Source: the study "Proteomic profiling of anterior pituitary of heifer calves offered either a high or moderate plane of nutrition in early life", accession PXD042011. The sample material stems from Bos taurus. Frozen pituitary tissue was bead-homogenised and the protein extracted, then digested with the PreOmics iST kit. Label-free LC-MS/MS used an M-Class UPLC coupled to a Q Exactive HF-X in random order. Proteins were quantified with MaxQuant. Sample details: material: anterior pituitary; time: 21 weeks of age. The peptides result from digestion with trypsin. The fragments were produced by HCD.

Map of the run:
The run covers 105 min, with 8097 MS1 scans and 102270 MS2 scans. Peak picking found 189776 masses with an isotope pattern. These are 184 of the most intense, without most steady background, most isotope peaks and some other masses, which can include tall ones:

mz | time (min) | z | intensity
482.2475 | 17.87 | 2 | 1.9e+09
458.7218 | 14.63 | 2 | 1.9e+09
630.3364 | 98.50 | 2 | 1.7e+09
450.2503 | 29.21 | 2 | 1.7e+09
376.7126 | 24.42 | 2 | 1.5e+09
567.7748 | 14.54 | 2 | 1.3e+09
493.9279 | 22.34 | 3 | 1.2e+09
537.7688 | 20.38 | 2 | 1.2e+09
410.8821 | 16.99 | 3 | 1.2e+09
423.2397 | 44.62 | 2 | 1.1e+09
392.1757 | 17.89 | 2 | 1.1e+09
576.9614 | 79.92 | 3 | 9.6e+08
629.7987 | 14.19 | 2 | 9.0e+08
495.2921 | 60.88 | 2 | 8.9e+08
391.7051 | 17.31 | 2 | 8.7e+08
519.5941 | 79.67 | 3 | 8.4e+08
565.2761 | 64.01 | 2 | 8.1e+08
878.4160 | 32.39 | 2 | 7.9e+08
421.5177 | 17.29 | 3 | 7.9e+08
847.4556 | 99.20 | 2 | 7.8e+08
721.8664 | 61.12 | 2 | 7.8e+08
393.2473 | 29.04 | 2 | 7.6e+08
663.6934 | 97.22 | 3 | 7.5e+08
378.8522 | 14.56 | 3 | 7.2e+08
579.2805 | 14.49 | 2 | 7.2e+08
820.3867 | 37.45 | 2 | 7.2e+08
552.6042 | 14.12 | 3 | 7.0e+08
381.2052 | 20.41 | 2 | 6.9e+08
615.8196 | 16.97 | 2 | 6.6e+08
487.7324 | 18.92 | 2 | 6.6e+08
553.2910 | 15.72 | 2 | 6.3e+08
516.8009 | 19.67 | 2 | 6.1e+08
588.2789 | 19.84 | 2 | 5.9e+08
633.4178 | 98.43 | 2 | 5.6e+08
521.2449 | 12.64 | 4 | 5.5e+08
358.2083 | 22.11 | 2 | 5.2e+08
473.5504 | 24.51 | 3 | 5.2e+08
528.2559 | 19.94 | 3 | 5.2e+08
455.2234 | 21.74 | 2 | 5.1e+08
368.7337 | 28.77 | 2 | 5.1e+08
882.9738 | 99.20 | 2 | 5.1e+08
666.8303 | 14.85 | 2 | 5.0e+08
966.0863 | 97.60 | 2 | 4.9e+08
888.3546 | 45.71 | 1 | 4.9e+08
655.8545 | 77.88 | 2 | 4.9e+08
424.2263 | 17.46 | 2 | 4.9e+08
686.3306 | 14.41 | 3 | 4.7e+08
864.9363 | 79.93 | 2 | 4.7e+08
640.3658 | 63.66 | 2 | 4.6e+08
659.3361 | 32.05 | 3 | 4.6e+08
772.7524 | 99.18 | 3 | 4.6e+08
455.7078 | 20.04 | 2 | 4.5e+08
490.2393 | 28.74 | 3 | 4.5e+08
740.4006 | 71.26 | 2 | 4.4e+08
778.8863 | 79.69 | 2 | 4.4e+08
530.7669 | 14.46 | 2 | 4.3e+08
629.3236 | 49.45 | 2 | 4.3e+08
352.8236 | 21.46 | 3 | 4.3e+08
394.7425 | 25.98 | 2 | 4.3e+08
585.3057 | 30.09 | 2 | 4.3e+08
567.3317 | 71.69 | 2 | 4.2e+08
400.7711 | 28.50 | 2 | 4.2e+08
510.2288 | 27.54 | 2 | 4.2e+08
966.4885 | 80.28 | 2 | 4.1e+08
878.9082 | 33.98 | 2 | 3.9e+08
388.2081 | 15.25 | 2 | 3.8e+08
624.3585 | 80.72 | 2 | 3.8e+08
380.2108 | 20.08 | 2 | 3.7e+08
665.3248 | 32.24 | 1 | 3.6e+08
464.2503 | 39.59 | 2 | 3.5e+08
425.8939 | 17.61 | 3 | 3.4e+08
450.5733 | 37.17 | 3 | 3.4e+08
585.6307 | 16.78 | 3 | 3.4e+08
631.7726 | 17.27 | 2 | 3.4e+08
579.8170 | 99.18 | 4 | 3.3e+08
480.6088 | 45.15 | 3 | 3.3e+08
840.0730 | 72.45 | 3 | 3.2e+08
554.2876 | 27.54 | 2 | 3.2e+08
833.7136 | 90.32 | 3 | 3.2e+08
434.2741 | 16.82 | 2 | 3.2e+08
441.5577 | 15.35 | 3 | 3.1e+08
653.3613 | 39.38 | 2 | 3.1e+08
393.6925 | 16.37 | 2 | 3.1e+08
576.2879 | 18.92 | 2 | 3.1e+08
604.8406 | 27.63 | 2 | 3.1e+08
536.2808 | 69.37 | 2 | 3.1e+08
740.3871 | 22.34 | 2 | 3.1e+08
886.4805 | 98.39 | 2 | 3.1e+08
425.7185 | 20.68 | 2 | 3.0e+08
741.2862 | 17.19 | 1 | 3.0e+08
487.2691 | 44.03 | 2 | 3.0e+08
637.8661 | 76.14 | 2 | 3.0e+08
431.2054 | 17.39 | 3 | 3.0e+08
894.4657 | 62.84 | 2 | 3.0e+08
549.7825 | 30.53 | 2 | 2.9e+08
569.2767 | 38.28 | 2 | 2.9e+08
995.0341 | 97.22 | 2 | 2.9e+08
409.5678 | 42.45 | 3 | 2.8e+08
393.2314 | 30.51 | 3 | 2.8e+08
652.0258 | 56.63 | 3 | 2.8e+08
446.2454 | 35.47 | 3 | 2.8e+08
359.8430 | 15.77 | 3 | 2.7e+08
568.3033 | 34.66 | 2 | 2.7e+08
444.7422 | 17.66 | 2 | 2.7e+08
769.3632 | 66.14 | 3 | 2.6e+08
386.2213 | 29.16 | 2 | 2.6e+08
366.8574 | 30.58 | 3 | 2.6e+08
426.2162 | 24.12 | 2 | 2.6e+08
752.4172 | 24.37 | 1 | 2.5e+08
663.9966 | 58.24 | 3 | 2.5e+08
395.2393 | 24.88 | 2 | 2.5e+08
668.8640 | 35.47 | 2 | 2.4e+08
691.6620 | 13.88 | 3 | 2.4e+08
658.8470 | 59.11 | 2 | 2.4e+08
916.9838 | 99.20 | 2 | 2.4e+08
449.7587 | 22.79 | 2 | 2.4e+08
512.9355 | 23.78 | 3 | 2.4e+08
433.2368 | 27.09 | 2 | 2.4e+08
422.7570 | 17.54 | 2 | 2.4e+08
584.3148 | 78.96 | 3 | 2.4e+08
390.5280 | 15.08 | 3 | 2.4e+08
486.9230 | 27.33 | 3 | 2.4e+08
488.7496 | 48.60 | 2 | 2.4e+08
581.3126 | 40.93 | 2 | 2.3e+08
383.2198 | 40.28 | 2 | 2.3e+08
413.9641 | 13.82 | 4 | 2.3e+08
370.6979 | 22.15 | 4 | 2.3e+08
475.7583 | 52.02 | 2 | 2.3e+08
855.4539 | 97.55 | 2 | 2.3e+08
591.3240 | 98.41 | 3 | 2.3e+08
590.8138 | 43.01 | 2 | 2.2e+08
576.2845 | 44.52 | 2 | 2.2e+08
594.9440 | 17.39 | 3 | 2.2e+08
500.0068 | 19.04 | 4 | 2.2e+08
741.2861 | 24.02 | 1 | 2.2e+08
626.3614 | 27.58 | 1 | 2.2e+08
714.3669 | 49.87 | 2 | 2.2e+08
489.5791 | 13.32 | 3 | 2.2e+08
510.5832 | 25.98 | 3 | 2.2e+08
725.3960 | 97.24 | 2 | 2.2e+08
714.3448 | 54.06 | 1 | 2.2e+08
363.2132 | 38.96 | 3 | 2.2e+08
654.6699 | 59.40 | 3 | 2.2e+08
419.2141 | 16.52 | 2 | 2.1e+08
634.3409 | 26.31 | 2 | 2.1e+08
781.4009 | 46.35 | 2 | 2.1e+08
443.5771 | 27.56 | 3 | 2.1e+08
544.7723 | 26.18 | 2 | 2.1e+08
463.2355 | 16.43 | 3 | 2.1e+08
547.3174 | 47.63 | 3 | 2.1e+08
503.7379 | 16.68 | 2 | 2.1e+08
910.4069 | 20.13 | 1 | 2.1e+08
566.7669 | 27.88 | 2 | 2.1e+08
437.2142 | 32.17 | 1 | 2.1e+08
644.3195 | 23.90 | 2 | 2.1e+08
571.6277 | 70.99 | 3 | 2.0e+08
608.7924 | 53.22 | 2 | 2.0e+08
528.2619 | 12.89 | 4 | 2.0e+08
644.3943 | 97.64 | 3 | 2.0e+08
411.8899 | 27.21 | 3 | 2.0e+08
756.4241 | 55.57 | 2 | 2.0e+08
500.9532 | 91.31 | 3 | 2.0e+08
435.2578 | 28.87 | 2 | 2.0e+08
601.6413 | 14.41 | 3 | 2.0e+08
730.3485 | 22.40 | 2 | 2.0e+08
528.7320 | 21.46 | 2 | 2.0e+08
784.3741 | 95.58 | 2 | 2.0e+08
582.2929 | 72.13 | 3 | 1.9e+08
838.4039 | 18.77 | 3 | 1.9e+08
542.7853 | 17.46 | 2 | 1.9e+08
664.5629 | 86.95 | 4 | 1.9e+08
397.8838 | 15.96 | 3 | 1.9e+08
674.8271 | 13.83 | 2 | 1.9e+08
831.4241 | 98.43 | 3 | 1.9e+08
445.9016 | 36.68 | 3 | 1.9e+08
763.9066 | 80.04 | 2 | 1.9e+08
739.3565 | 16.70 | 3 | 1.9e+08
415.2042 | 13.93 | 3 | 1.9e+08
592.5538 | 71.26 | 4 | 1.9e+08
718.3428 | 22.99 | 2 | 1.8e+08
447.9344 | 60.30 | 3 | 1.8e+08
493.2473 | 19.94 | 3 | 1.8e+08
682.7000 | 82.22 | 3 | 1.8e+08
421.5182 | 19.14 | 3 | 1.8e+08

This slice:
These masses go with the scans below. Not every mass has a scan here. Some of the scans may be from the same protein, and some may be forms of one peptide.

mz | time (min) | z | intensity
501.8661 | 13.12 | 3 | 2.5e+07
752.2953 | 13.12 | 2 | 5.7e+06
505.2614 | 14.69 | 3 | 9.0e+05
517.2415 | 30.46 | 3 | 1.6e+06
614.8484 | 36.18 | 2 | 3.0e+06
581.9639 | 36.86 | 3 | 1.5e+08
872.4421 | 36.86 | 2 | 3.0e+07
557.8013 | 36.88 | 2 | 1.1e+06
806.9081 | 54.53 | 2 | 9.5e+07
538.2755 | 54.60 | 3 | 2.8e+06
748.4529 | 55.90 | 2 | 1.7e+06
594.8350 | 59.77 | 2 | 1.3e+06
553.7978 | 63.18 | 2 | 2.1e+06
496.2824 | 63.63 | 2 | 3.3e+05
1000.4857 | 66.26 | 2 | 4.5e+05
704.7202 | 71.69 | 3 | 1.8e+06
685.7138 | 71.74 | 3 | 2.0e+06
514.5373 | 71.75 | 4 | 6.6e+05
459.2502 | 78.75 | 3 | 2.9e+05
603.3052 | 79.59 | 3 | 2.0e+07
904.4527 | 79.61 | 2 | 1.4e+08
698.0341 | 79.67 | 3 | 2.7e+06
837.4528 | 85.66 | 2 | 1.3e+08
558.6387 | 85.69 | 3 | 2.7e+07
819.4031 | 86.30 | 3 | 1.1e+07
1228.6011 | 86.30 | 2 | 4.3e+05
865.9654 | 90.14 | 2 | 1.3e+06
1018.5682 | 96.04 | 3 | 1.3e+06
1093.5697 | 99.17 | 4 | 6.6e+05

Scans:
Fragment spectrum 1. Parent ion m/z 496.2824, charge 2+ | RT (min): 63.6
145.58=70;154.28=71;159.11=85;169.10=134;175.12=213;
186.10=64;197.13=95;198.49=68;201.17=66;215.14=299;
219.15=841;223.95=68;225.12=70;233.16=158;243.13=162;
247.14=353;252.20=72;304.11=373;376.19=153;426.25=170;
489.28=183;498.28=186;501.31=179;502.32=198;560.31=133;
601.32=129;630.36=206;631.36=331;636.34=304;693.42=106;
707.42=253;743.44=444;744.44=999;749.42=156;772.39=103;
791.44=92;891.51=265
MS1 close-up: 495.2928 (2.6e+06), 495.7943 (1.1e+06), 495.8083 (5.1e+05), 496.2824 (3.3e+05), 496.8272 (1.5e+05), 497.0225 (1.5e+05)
Peak annotations:
mz,ion
175.12,y1
376.19,y3
489.28,y4
636.34,y5
749.42,y6
243.13,b2
225.12,b2-H2O
215.14,a2
Plausible peptides:
1. ELLFLSNR: very strong, 98%
From: Small ribosomal subunit protein mS29 (DAP3, P82922)

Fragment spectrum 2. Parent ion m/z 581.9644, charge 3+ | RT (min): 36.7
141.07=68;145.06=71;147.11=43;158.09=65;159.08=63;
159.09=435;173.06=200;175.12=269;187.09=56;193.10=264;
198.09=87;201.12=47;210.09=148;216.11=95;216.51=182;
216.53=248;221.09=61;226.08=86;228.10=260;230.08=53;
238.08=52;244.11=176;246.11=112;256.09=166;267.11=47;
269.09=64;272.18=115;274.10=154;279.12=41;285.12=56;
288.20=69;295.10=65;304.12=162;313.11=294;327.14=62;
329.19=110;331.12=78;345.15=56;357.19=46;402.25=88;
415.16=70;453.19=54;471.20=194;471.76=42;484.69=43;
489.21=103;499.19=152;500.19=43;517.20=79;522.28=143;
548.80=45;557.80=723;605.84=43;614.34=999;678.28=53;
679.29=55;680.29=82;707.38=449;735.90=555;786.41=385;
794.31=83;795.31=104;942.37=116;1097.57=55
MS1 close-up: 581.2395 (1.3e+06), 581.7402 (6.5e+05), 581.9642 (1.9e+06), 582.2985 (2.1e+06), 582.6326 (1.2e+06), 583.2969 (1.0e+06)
Peak annotations:
mz,ion
175.12,y1
402.25,y3
786.41,y7
471.76,y8 2+
522.28,y9 2+
557.80,y10 2+
614.34,y11 2+
707.38,y12 2+
735.90,y13 2+
173.06,b2
274.10,b3
331.12,b4
517.20,b5
158.09,y1-NH3
1097.57,y10-NH3
548.80,y10-H2O 2+
256.09,b3-H2O
313.11,b4-H2O
499.19,b5-H2O
145.06,a2
246.11,a3
489.21,a5
141.07,int GT-H2O
159.08,int GT
216.11,int GW-CO
244.11,int GW
327.14,int TGW-H2O
329.19,int ATR
345.15,int TGW
357.19,int GWI
159.09,immonium W
Plausible peptides:
1. DGTGWIATRPASEQVR: very strong, 99%
From: Immunoglobulin superfamily member 1 (IGSF1, A0AAA9SNC4)

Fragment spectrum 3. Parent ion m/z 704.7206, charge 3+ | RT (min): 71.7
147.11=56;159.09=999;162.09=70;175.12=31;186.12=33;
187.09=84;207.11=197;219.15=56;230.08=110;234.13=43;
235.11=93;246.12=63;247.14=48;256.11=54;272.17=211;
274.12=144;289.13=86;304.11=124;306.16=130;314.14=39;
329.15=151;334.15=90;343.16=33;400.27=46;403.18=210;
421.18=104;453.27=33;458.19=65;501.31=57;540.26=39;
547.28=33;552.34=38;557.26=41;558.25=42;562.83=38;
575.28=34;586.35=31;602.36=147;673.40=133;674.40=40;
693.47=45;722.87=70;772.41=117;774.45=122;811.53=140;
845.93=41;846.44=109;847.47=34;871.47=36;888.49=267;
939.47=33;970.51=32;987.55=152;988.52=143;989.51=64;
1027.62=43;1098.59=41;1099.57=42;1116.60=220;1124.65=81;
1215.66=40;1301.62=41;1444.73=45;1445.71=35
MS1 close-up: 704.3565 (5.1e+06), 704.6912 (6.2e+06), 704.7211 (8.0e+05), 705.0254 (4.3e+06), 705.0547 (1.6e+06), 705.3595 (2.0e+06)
Peak annotations:
mz,ion
147.11,y1
811.53,y7
1027.62,y9
1124.65,y10
562.83,y10 2+
586.35,b4
772.41,b5
1301.62,b10
314.14,int SEP
453.27,int PLEL
552.34,int PLELV
159.09,immonium W
Plausible peptides:
1. (cam)-RPFKWSEPSEPLELVIK: very weak, 30%
2. RPFK(cam)WSEPSEPLELVIK: very weak, 5%
Too few site-determining ions to place the modification firmly.
From: Immunoglobulin superfamily member 1 (IGSF1, A0AAA9SNC4), if the peptide is right

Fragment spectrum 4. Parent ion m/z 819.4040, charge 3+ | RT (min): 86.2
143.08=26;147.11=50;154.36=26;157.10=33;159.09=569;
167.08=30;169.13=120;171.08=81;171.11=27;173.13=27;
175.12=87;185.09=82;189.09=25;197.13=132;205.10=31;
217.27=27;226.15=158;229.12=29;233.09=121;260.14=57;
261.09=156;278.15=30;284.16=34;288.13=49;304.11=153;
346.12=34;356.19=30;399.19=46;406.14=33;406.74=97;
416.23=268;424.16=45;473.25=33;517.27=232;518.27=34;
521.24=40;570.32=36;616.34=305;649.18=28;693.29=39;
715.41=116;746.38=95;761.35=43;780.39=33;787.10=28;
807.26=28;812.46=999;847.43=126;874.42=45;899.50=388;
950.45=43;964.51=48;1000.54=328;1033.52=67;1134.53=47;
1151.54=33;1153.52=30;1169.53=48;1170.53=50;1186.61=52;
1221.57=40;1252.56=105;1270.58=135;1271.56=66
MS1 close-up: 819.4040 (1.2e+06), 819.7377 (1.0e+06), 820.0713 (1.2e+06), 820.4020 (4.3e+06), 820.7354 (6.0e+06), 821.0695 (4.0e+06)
Peak annotations:
mz,ion
175.12,y1
416.23,y4
517.27,y5
616.34,y6
715.41,y7
812.46,y8
406.74,y8 2+
899.50,y9
1000.54,y10
1186.61,y11
261.09,b2
424.16,b3
1169.53,b9
1270.58,b10
399.19,y4-NH3
406.14,b3-H2O
1252.56,b10-H2O
233.09,a2
157.10,int SP-CO
167.08,int SP-H2O
169.13,int PV-CO
171.08,int TS-H2O
185.09,int SP
189.09,int TS
197.13,int PV
226.15,int PK
260.14,int TW-CO
284.16,int SPV
288.13,int TW
746.38,int PKPFFE
159.09,immonium W
1170.53,b9 isotope
Plausible peptides:
1. EMYPKPFFETWTSPVVTPGSR: very strong, 99%
From: Immunoglobulin superfamily member 1 (IGSF1, A0AAA9SNC4)

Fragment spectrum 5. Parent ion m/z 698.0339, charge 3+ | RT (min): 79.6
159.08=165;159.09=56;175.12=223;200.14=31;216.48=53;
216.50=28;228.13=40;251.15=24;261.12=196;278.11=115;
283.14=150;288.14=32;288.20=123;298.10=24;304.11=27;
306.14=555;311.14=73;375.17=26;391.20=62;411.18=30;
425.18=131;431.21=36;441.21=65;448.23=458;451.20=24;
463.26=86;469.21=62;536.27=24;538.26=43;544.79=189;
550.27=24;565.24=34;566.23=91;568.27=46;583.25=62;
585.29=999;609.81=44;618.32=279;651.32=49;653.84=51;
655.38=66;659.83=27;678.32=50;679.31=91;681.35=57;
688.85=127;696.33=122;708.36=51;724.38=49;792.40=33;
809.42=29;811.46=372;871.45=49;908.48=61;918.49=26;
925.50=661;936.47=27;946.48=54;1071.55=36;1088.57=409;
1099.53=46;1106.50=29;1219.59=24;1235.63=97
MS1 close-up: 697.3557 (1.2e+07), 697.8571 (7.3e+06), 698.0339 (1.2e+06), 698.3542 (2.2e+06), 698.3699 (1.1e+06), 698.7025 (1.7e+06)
Peak annotations:
mz,ion
655.38,y6
871.45,y8
724.38,b6
918.49,y16-H2O 2+
159.09,immonium W
Plausible peptides:
1. THIQMLPTLWSEPSNPLK: weak, 60%
From: Immunoglobulin superfamily member 1 (IGSF1, A0AAA9SNC4), if the peptide is right

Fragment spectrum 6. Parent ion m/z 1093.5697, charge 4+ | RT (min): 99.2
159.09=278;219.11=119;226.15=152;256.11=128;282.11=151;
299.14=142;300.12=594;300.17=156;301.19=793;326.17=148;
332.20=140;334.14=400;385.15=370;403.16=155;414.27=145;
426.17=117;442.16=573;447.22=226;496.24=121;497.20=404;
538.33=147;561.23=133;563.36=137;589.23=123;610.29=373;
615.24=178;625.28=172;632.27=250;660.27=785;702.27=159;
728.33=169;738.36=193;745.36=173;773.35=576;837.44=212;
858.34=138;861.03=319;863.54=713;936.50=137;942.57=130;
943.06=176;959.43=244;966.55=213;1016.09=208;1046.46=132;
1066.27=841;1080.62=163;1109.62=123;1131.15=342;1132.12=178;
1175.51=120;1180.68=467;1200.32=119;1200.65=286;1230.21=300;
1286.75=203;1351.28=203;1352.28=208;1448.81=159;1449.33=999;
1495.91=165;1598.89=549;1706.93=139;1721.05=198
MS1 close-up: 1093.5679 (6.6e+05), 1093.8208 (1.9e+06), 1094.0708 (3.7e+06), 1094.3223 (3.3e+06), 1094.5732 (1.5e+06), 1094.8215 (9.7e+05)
Peak annotations:
mz,ion
301.19,y3
414.27,y4
863.54,y9
1495.91,y15
1721.05,y17
861.03,y17 2+
942.57,y18 2+
1016.09,y19 2+
1080.62,y20 2+
1131.15,y21 2+
1180.68,y22 2+
1230.21,y23 2+
1286.75,y24 2+
1351.28,y25 2+
1449.33,y27 2+
966.55,y27 3+
1598.89,y30 2+
1066.27,y30 3+
1706.93,y32 2+
1200.32,y33 3+
442.16,b3
589.23,b4
660.27,b5
773.35,b6
959.43,b7
1046.46,b8
1175.51,b9
299.14,a2
561.23,a4
632.27,a5
745.36,a6
219.11,int FA
226.15,int PK
282.11,int PSD-H2O
300.12,int PSD
300.17,int IW
326.17,int PVE
332.20,int FAI
334.14,int DFA
385.15,int WSE-H2O
403.16,int WSE
426.17,int YDF
447.22,int DFAI
496.24,int PSDPV
497.20,int YDFA
538.33,int PVELV
563.36,int PGPVVL
625.28,int PSDPVE
159.09,immonium W
1200.65,y33 3+ isotope
Plausible peptides:
1. YYDFAIWSEPSDPVELVVTEFYPKPTLLAHPGPVVLPGK: very strong, 99%
From: Immunoglobulin superfamily member 1 (IGSF1, A0AAA9SNC4)

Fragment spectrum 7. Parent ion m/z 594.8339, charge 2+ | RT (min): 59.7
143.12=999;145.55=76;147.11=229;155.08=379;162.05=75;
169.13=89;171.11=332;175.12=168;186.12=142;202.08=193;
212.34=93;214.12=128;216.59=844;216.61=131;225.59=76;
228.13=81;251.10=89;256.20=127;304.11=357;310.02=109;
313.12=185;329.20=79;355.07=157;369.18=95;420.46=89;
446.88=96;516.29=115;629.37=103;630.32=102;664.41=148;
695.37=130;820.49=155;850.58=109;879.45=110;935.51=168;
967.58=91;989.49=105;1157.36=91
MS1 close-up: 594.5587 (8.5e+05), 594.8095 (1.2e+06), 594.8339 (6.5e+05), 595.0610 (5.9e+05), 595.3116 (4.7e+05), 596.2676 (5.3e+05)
Peak annotations:
mz,ion
147.11,y1
664.41,y6
820.49,y8
935.51,y9
155.08,b2
369.18,b4
695.37,b8
Plausible peptides:
1. GPVDGVGLALYK: very strong, 99%
From: Immunoglobulin superfamily member 1 (IGSF1, A0AAA9SNC4)

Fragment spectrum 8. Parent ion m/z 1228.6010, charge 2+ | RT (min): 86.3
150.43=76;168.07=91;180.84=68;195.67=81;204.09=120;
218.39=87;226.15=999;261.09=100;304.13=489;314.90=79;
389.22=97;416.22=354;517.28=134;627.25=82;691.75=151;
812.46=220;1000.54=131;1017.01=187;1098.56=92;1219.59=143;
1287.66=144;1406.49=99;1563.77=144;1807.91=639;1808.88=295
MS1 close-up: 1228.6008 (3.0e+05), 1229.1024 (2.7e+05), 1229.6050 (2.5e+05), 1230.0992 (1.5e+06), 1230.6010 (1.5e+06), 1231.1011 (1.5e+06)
Same neutral mass as scan 4, at another charge and at about the same time. The peaks in common include that scan's b2, y4, y5, y8 and y10.
Peak annotations:
mz,ion
416.22,y4
517.28,y5
812.46,y8
1000.54,y10
1287.66,y12
1563.77,y14
1807.91,y16
1017.01,y18 2+
1098.56,y19 2+
261.09,b2
1219.59,p-H2O 2+
226.15,int PK
389.22,int YPK
Plausible peptides:
1. EMYPKPFFETWTSPVVTPGSR: strong, 90%
From: Immunoglobulin superfamily member 1 (IGSF1, A0AAA9SNC4)

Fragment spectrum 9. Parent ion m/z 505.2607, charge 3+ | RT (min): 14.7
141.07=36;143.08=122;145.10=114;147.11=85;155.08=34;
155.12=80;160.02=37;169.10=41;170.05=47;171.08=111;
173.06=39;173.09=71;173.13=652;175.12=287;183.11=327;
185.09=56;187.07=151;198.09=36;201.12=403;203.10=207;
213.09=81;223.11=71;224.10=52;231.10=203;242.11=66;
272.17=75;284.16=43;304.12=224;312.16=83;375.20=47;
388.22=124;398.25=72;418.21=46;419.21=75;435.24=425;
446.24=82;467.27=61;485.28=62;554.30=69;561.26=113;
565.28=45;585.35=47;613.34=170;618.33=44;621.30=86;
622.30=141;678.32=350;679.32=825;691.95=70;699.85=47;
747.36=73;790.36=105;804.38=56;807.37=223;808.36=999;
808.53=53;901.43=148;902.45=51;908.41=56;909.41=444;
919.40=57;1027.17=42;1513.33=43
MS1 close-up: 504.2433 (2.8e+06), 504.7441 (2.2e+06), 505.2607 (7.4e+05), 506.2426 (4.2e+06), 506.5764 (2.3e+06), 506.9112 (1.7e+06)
Peak annotations:
mz,ion
175.12,y1
375.20,y3
446.24,y4
561.26,y5
747.36,y7
804.38,y8
901.43,y9
398.25,b4
485.28,b5
613.34,b6
467.27,b5-H2O
419.21,b9-NH3 2+
585.35,a6
Plausible peptides:
1. RAVASQPGSVDAAER: strong, 90%
From: 4'-phosphopantetheine phosphatase (PANK4, F1MLD0)
Probable co-eluting peptide: VTEGGEPYR, 2+, precursor 504.24. Ions: b2 201.12, y3 435.24, y5 621.30, y6 678.32, y7 807.37, y8 908.41

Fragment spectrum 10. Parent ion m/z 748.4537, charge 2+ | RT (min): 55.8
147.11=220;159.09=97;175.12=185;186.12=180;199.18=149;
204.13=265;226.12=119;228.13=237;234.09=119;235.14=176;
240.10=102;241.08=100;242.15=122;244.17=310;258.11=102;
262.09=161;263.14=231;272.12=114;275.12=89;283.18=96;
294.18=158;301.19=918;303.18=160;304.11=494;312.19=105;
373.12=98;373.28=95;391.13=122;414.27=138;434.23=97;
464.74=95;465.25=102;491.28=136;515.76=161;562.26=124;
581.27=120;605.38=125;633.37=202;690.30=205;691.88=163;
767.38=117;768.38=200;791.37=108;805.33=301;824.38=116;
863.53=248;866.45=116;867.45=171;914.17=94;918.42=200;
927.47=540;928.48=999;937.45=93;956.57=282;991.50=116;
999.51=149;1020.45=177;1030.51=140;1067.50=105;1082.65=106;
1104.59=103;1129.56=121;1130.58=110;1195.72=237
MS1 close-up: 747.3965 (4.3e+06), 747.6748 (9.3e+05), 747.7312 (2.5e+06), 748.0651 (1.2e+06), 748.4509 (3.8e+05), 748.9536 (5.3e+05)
Compared with scan 6, this peptide measures about 2875.36 Da lighter. Recurring here: scan 6's y3, y4 and y9.
Peak annotations:
mz,ion
147.11,y1
204.13,y2
301.19,y3
414.27,y4
863.53,y9
312.19,b3
633.37,b6
1082.65,b11
1195.72,b12
186.12,y2-H2O
283.18,y3-H2O
294.18,b3-H2O
605.38,a6
Plausible peptides:
1. PTLLAHPGPVVLPGK: moderate, 80%
From: Immunoglobulin superfamily member 1 (IGSF1, A0AAA9SNC4), if the peptide is right

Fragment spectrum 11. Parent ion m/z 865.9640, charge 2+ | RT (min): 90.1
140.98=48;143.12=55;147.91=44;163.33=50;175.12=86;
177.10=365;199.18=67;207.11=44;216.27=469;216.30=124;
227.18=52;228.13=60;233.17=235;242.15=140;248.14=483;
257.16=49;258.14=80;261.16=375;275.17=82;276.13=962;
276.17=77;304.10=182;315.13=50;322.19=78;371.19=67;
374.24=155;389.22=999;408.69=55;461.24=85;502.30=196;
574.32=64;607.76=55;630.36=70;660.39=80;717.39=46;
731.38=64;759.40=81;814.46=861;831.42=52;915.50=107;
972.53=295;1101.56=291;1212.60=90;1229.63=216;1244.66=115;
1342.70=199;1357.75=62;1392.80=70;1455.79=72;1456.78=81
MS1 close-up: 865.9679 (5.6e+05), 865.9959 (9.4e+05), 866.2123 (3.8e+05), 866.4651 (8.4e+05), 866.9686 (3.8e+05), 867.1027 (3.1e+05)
Peak annotations:
mz,ion
175.12,y1
322.19,y2
660.39,y5
814.46,y7
915.50,y8
972.53,y9
1101.56,y10
1229.63,y11
1342.70,y12
1455.79,y13
276.13,b2
389.22,b3
502.30,b4
630.36,b5
759.40,b6
1212.60,y11-NH3
177.10,a1
248.14,a2
199.18,int LL-CO
227.18,int LL
242.15,int LQ
315.13,int QEG
371.19,int LQE
1456.78,y13 isotope
Plausible peptides:
1. (cam)-FALLQEGTPGPLQFR: moderate, 70%
From: Immunoglobulin superfamily member 1 (IGSF1, A0AAA9SNC4), if the peptide is right

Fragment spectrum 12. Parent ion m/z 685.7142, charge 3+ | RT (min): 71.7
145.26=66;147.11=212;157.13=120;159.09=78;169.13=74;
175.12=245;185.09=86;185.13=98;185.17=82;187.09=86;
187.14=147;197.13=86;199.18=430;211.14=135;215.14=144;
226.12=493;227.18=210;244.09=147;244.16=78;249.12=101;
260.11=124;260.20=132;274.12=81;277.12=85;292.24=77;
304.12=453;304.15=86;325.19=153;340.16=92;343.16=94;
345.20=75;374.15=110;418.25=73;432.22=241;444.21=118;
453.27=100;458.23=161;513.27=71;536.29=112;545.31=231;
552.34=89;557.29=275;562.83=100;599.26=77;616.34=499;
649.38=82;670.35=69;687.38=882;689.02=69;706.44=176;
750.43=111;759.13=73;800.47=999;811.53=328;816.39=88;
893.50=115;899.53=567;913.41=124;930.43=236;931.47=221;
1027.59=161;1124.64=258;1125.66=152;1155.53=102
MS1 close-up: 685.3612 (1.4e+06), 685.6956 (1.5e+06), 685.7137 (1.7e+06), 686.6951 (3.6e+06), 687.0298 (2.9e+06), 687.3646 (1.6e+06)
Peak annotations:
mz,ion
147.11,y1
260.20,y2
811.53,y7
1027.59,y9
1124.64,y10
562.83,y10 2+
931.47,b7
159.09,immonium W
Plausible peptides:
1. RPFKWSEPSEPLELVIK: strong, 90%
From: Immunoglobulin superfamily member 1 (IGSF1, A0AAA9SNC4)

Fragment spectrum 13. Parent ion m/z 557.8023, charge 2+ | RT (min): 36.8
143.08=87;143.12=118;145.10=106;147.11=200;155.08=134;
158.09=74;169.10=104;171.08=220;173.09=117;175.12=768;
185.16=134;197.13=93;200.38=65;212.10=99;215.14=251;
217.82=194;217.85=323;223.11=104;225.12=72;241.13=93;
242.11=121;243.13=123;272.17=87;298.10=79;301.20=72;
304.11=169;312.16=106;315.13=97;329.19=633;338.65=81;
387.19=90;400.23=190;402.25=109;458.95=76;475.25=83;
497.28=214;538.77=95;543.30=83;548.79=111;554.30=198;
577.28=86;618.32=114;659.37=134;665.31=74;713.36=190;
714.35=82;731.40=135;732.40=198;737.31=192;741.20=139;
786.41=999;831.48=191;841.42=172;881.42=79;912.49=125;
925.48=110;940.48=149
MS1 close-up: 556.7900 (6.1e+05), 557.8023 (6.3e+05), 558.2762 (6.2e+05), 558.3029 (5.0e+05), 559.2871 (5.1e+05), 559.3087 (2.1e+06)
Relative to scan 2, this peptide measures about 629.28 Da lighter. Shared peaks include that scan's y1, y3 and y7.
Peak annotations:
mz,ion
175.12,y1
402.25,y3
618.32,y5
786.41,y7
173.09,b2
329.19,b3
497.28,b5
713.36,b7
841.42,b8
940.48,b9
158.09,y1-NH3
925.48,y8-NH3
155.08,b2-H2O
312.16,b3-NH3
145.10,a2
301.20,a3
912.49,a9
548.79,p-H2O 2+
169.10,int PA
Plausible peptides:
1. ATRPASEQVR: very strong, 99%
From: Immunoglobulin superfamily member 1 (IGSF1, A0AAA9SNC4)

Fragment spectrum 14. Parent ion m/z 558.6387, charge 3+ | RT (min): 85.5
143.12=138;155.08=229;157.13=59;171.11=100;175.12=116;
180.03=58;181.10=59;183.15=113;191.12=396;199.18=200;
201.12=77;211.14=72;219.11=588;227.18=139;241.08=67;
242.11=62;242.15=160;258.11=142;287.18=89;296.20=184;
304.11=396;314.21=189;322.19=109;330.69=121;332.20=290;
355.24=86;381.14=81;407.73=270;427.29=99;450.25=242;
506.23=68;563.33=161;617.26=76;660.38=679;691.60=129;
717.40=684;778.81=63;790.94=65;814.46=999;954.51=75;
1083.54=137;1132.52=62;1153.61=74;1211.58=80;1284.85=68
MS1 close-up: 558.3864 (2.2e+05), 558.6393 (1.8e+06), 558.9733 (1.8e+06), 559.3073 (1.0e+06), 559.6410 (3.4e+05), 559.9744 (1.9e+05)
Peak annotations:
mz,ion
175.12,y1
322.19,y2
450.25,y3
563.33,y4
660.38,y5
330.69,y5 2+
717.40,y6
814.46,y7
407.73,y7 2+
219.11,b2
332.20,b3
954.51,y9-H2O
191.12,a2
155.08,int PG
183.15,int PL-CO
199.18,int LL-CO
211.14,int PL
227.18,int LL
242.15,int LQ
258.11,int QE
355.24,int LLQ
Plausible peptides:
1. FALLQEGTPGPLQFR: very strong, 99%
From: Immunoglobulin superfamily member 1 (IGSF1, A0AAA9SNC4)

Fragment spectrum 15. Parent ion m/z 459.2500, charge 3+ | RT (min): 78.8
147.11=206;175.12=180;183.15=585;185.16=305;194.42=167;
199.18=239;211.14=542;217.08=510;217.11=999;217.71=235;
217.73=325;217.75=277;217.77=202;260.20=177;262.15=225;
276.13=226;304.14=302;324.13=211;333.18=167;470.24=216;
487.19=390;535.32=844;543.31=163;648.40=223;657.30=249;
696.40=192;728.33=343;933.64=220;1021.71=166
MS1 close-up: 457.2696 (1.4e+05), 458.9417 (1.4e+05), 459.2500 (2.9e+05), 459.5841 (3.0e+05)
Peak annotations:
mz,ion
147.11,y1
260.20,y2
535.32,y5
648.40,y6
324.13,b3
487.19,b4
657.30,b6
728.33,b7
276.13,int GAF
Plausible peptides:
1. HEGYLGAIGAFLK: very strong, 99%
From: 4'-phosphopantetheine phosphatase (PANK4, F1MLD0)

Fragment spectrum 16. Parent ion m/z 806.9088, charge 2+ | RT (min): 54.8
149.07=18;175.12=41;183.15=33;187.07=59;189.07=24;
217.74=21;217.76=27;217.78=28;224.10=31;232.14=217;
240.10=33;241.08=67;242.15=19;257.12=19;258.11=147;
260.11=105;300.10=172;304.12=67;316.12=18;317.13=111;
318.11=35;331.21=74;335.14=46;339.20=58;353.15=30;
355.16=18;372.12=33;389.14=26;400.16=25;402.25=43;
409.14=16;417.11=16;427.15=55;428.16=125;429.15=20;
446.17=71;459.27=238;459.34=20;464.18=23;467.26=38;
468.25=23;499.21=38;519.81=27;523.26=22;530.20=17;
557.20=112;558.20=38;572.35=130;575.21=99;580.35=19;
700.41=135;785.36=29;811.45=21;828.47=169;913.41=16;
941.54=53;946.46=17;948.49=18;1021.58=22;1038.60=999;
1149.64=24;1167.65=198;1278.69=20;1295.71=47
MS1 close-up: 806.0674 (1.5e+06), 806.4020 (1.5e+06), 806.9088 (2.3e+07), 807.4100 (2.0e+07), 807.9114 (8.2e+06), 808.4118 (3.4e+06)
Peak annotations:
mz,ion
175.12,y1
232.14,y2
331.21,y3
402.25,y4
459.27,y5
572.35,y6
700.41,y7
828.47,y8
1038.60,y10
519.81,y10 2+
1167.65,y11
1295.71,y12
187.07,b2
318.11,b3
446.17,b4
575.21,b5
785.36,b7
913.41,b8
1021.58,y10-NH3
1149.64,y11-H2O
1278.69,y12-NH3
300.10,b3-H2O
428.16,b4-H2O
429.15,b4-NH3
557.20,b5-H2O
189.07,int GM
240.10,int QE-H2O
242.15,int IQ
257.12,int QQ
258.11,int QE
260.11,int MQ
317.13,int GMQ
339.20,int PIQ
467.26,int PIQQ
468.25,int QEPI
580.35,int PIQQL
Plausible peptides:
1. EGMQEPIQQLGAVGR: very strong, 99%
From: Immunoglobulin superfamily member 1 (IGSF1, A0AAA9SNC4)

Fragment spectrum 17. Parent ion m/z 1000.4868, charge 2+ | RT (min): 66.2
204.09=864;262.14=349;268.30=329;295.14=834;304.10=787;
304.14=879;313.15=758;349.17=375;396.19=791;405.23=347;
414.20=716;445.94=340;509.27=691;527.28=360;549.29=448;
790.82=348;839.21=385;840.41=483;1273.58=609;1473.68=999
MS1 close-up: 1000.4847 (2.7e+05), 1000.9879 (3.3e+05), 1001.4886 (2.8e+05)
Peak annotations:
mz,ion
262.14,y2
349.17,y3
549.29,y5
840.41,y8
1273.58,y12
1473.68,y14
313.15,b3
414.20,b4
527.28,b5
295.14,b3-H2O
396.19,b4-H2O
509.27,b5-H2O
Plausible peptides:
1. PSQTLSLTC(cam)TASGFSLSDK: strong, 90%
From: Ig heavy chain variable region (A0A6B9SEZ9)

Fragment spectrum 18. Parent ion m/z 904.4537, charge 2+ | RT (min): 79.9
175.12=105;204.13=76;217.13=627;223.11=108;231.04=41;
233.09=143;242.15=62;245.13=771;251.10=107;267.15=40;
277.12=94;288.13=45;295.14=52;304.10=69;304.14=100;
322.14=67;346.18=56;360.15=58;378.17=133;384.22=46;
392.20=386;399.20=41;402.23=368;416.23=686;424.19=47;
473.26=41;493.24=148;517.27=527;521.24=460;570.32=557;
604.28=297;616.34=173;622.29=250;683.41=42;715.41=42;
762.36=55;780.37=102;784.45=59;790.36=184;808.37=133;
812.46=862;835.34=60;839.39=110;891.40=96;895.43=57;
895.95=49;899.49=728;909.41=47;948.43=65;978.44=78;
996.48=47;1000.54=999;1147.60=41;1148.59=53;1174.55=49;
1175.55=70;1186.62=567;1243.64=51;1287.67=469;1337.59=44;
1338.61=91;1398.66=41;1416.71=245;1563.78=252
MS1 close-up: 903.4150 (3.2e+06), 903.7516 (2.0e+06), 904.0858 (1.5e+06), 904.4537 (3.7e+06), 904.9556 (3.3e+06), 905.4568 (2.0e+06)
Against scan 8, the neutral mass is about 648.29 Da lighter. Shared peaks include scan 8's y4, y5, y8, y10, y12 and y14.
Peak annotations:
mz,ion
175.12,y1
416.23,y4
517.27,y5
616.34,y6
715.41,y7
812.46,y8
899.49,y9
1000.54,y10
1186.62,y11
1287.67,y12
1416.71,y13
1563.78,y14
245.13,b2
392.20,b3
521.24,b4
622.29,b5
808.37,b6
909.41,b7
399.20,y4-NH3
604.28,b5-H2O
790.36,b6-H2O
891.40,b7-H2O
978.44,b8-H2O
1174.55,b10-H2O
217.13,a2
493.24,a4
895.95,p-NH3 2+
267.15,int FF-CO
277.12,int FE
288.13,int TW
295.14,int FF
360.15,int FET-H2O
378.17,int FET
424.19,int FFE
1175.55,b10-H2O isotope
Plausible peptides:
1. PFFETWTSPVVTPGSR: very strong, 99%
From: Immunoglobulin superfamily member 1 (IGSF1, A0AAA9SNC4)

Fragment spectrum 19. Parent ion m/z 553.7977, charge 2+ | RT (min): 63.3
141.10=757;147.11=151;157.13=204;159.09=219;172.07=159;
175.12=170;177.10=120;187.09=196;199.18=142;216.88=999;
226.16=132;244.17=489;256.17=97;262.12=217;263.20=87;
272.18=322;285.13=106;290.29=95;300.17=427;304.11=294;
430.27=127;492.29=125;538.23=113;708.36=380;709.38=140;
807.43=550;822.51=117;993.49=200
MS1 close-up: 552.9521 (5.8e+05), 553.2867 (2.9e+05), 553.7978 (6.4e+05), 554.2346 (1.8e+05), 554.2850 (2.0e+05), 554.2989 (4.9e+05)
Peak annotations:
mz,ion
147.11,y1
244.17,y2
492.29,y4
708.36,y6
807.43,y7
993.49,y8
300.17,b2
226.16,y2-H2O
272.18,a2
159.09,immonium W
Plausible peptides:
1. IWVTDTFPK: very strong, 99%
From: Immunoglobulin superfamily member 1 (IGSF1, A0AAA9SNC4)

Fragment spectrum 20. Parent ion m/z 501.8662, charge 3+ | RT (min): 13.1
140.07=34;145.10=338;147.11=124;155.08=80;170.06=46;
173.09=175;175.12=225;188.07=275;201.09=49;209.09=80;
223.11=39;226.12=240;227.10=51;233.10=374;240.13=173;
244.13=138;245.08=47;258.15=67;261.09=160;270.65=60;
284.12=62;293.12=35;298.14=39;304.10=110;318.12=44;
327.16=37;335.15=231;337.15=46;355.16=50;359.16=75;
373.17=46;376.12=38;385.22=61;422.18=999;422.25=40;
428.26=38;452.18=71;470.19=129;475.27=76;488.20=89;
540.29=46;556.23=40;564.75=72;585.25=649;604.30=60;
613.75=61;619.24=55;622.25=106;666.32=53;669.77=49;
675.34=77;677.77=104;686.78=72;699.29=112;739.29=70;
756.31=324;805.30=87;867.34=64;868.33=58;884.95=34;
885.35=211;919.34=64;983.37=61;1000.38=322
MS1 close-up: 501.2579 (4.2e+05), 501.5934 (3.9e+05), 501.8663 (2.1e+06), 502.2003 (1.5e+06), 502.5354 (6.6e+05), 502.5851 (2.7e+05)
Peak annotations:
mz,ion
175.12,y1
335.15,y2
422.18,y3
585.25,y4
293.12,y4 2+
699.29,y5
756.31,y6
885.35,y7
1000.38,y8
564.75,y9 2+
622.25,y10 2+
686.78,y11 2+
261.09,b2
376.12,b3
619.24,b5
805.30,b7
919.34,b8
318.12,y2-NH3
284.12,y4-H2O 2+
739.29,y6-NH3
867.34,y7-H2O
868.33,y7-NH3
556.23,y9-NH3 2+
613.75,y10-NH3 2+
677.77,y11-H2O 2+
233.10,a2
244.13,int DK
245.08,int ED
355.16,int EDK-H2O
359.16,int DKD
373.17,int EDK
488.20,int EDKD
Plausible peptides:
1. MEDKDEGNYSC(cam)R: very strong, 99%
From: Immunoglobulin superfamily member 1 (IGSF1, A0AAA9SNC4)

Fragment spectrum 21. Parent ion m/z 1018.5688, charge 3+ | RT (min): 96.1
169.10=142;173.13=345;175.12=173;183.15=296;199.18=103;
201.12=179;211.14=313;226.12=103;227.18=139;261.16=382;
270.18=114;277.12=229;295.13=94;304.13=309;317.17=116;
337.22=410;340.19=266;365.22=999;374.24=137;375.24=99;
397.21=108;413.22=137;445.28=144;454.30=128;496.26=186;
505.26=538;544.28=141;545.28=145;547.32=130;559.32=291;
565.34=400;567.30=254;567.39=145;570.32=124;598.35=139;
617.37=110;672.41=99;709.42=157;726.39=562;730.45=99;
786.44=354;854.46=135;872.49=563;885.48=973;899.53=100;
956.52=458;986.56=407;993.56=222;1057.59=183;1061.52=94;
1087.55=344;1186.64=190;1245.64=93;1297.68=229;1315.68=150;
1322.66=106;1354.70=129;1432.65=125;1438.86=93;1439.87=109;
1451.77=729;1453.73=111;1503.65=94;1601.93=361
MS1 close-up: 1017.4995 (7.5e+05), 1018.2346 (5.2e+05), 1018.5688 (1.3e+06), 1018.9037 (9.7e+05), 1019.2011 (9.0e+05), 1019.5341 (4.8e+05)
Peak annotations:
mz,ion
175.12,y1
885.48,y8
956.52,y9
1087.55,y10
544.28,y10 2+
1297.68,y12
1354.70,y13
1451.77,y14
726.39,y14 2+
227.18,b2
454.30,b5
567.39,b6
730.45,b7
1438.86,b14
1601.93,b15
199.18,a2
226.12,int APG
365.22,int PGPI
496.26,int PGPIM
567.30,int PGPIMA
1439.87,b14 isotope
Plausible peptides:
1. LIVAGLYPKPTLTAYPGPIMAPGESLNLR isolated at M+1: strong, 90%
From: Immunoglobulin superfamily member 1 (IGSF1, A0AAA9SNC4)

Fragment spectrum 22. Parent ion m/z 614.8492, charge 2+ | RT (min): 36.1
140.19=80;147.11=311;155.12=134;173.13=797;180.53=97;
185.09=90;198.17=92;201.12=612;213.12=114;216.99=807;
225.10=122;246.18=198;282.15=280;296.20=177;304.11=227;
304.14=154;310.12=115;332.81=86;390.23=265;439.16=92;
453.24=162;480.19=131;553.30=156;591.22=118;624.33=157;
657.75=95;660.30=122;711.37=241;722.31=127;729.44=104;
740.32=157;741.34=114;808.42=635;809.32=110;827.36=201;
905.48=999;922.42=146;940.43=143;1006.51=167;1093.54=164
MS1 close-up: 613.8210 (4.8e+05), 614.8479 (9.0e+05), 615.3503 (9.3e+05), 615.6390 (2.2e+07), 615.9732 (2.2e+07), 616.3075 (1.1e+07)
Peak annotations: -
Plausible peptides: unassigned
Part of the spectrum fits: LSLEGDHSTPPSAYGSVK, 3+, precursor 615.64. Ions: y1 147.11, b2 201.12, y2 246.18, y4 390.23, y5 553.30, y7 711.37, y8 808.42, y9 905.48

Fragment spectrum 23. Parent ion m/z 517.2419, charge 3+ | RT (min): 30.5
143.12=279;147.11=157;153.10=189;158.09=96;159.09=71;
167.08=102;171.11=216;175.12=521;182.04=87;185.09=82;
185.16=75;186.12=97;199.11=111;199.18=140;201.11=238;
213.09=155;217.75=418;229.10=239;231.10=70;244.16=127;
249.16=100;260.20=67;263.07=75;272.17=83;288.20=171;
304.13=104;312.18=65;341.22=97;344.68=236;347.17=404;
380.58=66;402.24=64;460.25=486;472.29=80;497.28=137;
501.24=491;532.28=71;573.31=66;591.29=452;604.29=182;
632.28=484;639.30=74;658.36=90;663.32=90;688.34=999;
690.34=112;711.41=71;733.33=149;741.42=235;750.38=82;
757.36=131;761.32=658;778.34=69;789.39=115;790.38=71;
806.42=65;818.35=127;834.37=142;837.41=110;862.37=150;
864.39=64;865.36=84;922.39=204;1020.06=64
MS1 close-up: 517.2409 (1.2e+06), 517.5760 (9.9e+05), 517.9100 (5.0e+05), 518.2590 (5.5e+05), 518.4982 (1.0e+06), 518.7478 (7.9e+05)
Peak annotations:
mz,ion
175.12,y1
347.17,y3
460.25,y4
591.29,y5
688.34,y6
344.68,y6 2+
789.39,y7
501.24,b5
632.28,b6
761.32,b7
862.37,b8
158.09,y1-NH3
604.29,a6
733.33,a7
143.12,int IG-CO
171.11,int IG
199.11,int TP
201.11,int PM-CO
213.09,int ET-H2O
229.10,int PM
231.10,int ET
Plausible peptides:
1. REGTGMETPMIGDR: very strong, 99%
From: a variant or close relative of Peptidyl-prolyl cis-trans isomerase FKBP4 (FKBP4, Q9TRY0)

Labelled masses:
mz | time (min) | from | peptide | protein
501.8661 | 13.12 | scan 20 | MEDKDEGNYSC(cam)R | IGSF1
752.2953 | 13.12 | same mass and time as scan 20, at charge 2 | MEDKDEGNYSC(cam)R | IGSF1
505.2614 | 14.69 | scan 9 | RAVASQPGSVDAAER | PANK4
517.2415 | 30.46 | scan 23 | REGTGMETPMIGDR | a variant or close relative of FKBP4
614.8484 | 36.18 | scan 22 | unknown | -
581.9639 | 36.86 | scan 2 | DGTGWIATRPASEQVR | IGSF1
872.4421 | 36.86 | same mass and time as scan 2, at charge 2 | DGTGWIATRPASEQVR | IGSF1
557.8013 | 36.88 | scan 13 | ATRPASEQVR | IGSF1
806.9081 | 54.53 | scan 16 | EGMQEPIQQLGAVGR | IGSF1
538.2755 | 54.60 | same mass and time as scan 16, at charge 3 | EGMQEPIQQLGAVGR | IGSF1
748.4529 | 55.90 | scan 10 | PTLLAHPGPVVLPGK (uncertain) | IGSF1, if the peptide is right
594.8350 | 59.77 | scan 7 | GPVDGVGLALYK | IGSF1
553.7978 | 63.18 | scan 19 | IWVTDTFPK | IGSF1
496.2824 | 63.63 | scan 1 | ELLFLSNR | DAP3
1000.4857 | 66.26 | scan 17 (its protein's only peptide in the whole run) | PSQTLSLTC(cam)TASGFSLSDK | Ig heavy chain variable region (A0A6B9SEZ9) (rests on one peptide)
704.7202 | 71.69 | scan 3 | (cam)-RPFKWSEPSEPLELVIK (only a guess) | IGSF1, if the peptide is right
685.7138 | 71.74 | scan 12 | RPFKWSEPSEPLELVIK | IGSF1
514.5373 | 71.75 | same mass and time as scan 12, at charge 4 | RPFKWSEPSEPLELVIK | IGSF1
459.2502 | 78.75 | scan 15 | HEGYLGAIGAFLK | PANK4
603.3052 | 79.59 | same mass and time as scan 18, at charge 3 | PFFETWTSPVVTPGSR | IGSF1
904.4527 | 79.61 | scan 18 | PFFETWTSPVVTPGSR | IGSF1
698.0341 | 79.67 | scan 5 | THIQMLPTLWSEPSNPLK (uncertain) | IGSF1, if the peptide is right
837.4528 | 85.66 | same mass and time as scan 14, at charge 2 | FALLQEGTPGPLQFR | IGSF1
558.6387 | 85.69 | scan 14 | FALLQEGTPGPLQFR | IGSF1
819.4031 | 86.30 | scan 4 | EMYPKPFFETWTSPVVTPGSR | IGSF1
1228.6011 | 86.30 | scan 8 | EMYPKPFFETWTSPVVTPGSR | IGSF1
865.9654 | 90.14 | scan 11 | (cam)-FALLQEGTPGPLQFR (uncertain) | IGSF1, if the peptide is right
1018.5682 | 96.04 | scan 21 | LIVAGLYPKPTLTAYPGPIMAPGESLNLR isolated at M+1 | IGSF1
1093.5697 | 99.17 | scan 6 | YYDFAIWSEPSDPVELVVTEFYPKPTLLAHPGPVVLPGK | IGSF1

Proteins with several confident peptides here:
- Scans 2, 4, 6, 7, 8, 12, 13, 14, 16, 18, 19, 20 and 21: 12 peptides of Immunoglobulin superfamily member 1 (IGSF1, A0AAA9SNC4). These scans cover residues 261-289, 356-364, 387-398, 669-684, 759-773, 782-793, 799-836, 893-931 and 946-960 of its 1378 residues. Scans 3, 5, 10 and 11 may belong here too.
- Scans 9 and 15: 2 peptides of 4'-phosphopantetheine phosphatase (PANK4, F1MLD0). These scans cover residues 355-367 and 462-476 of its 816 residues.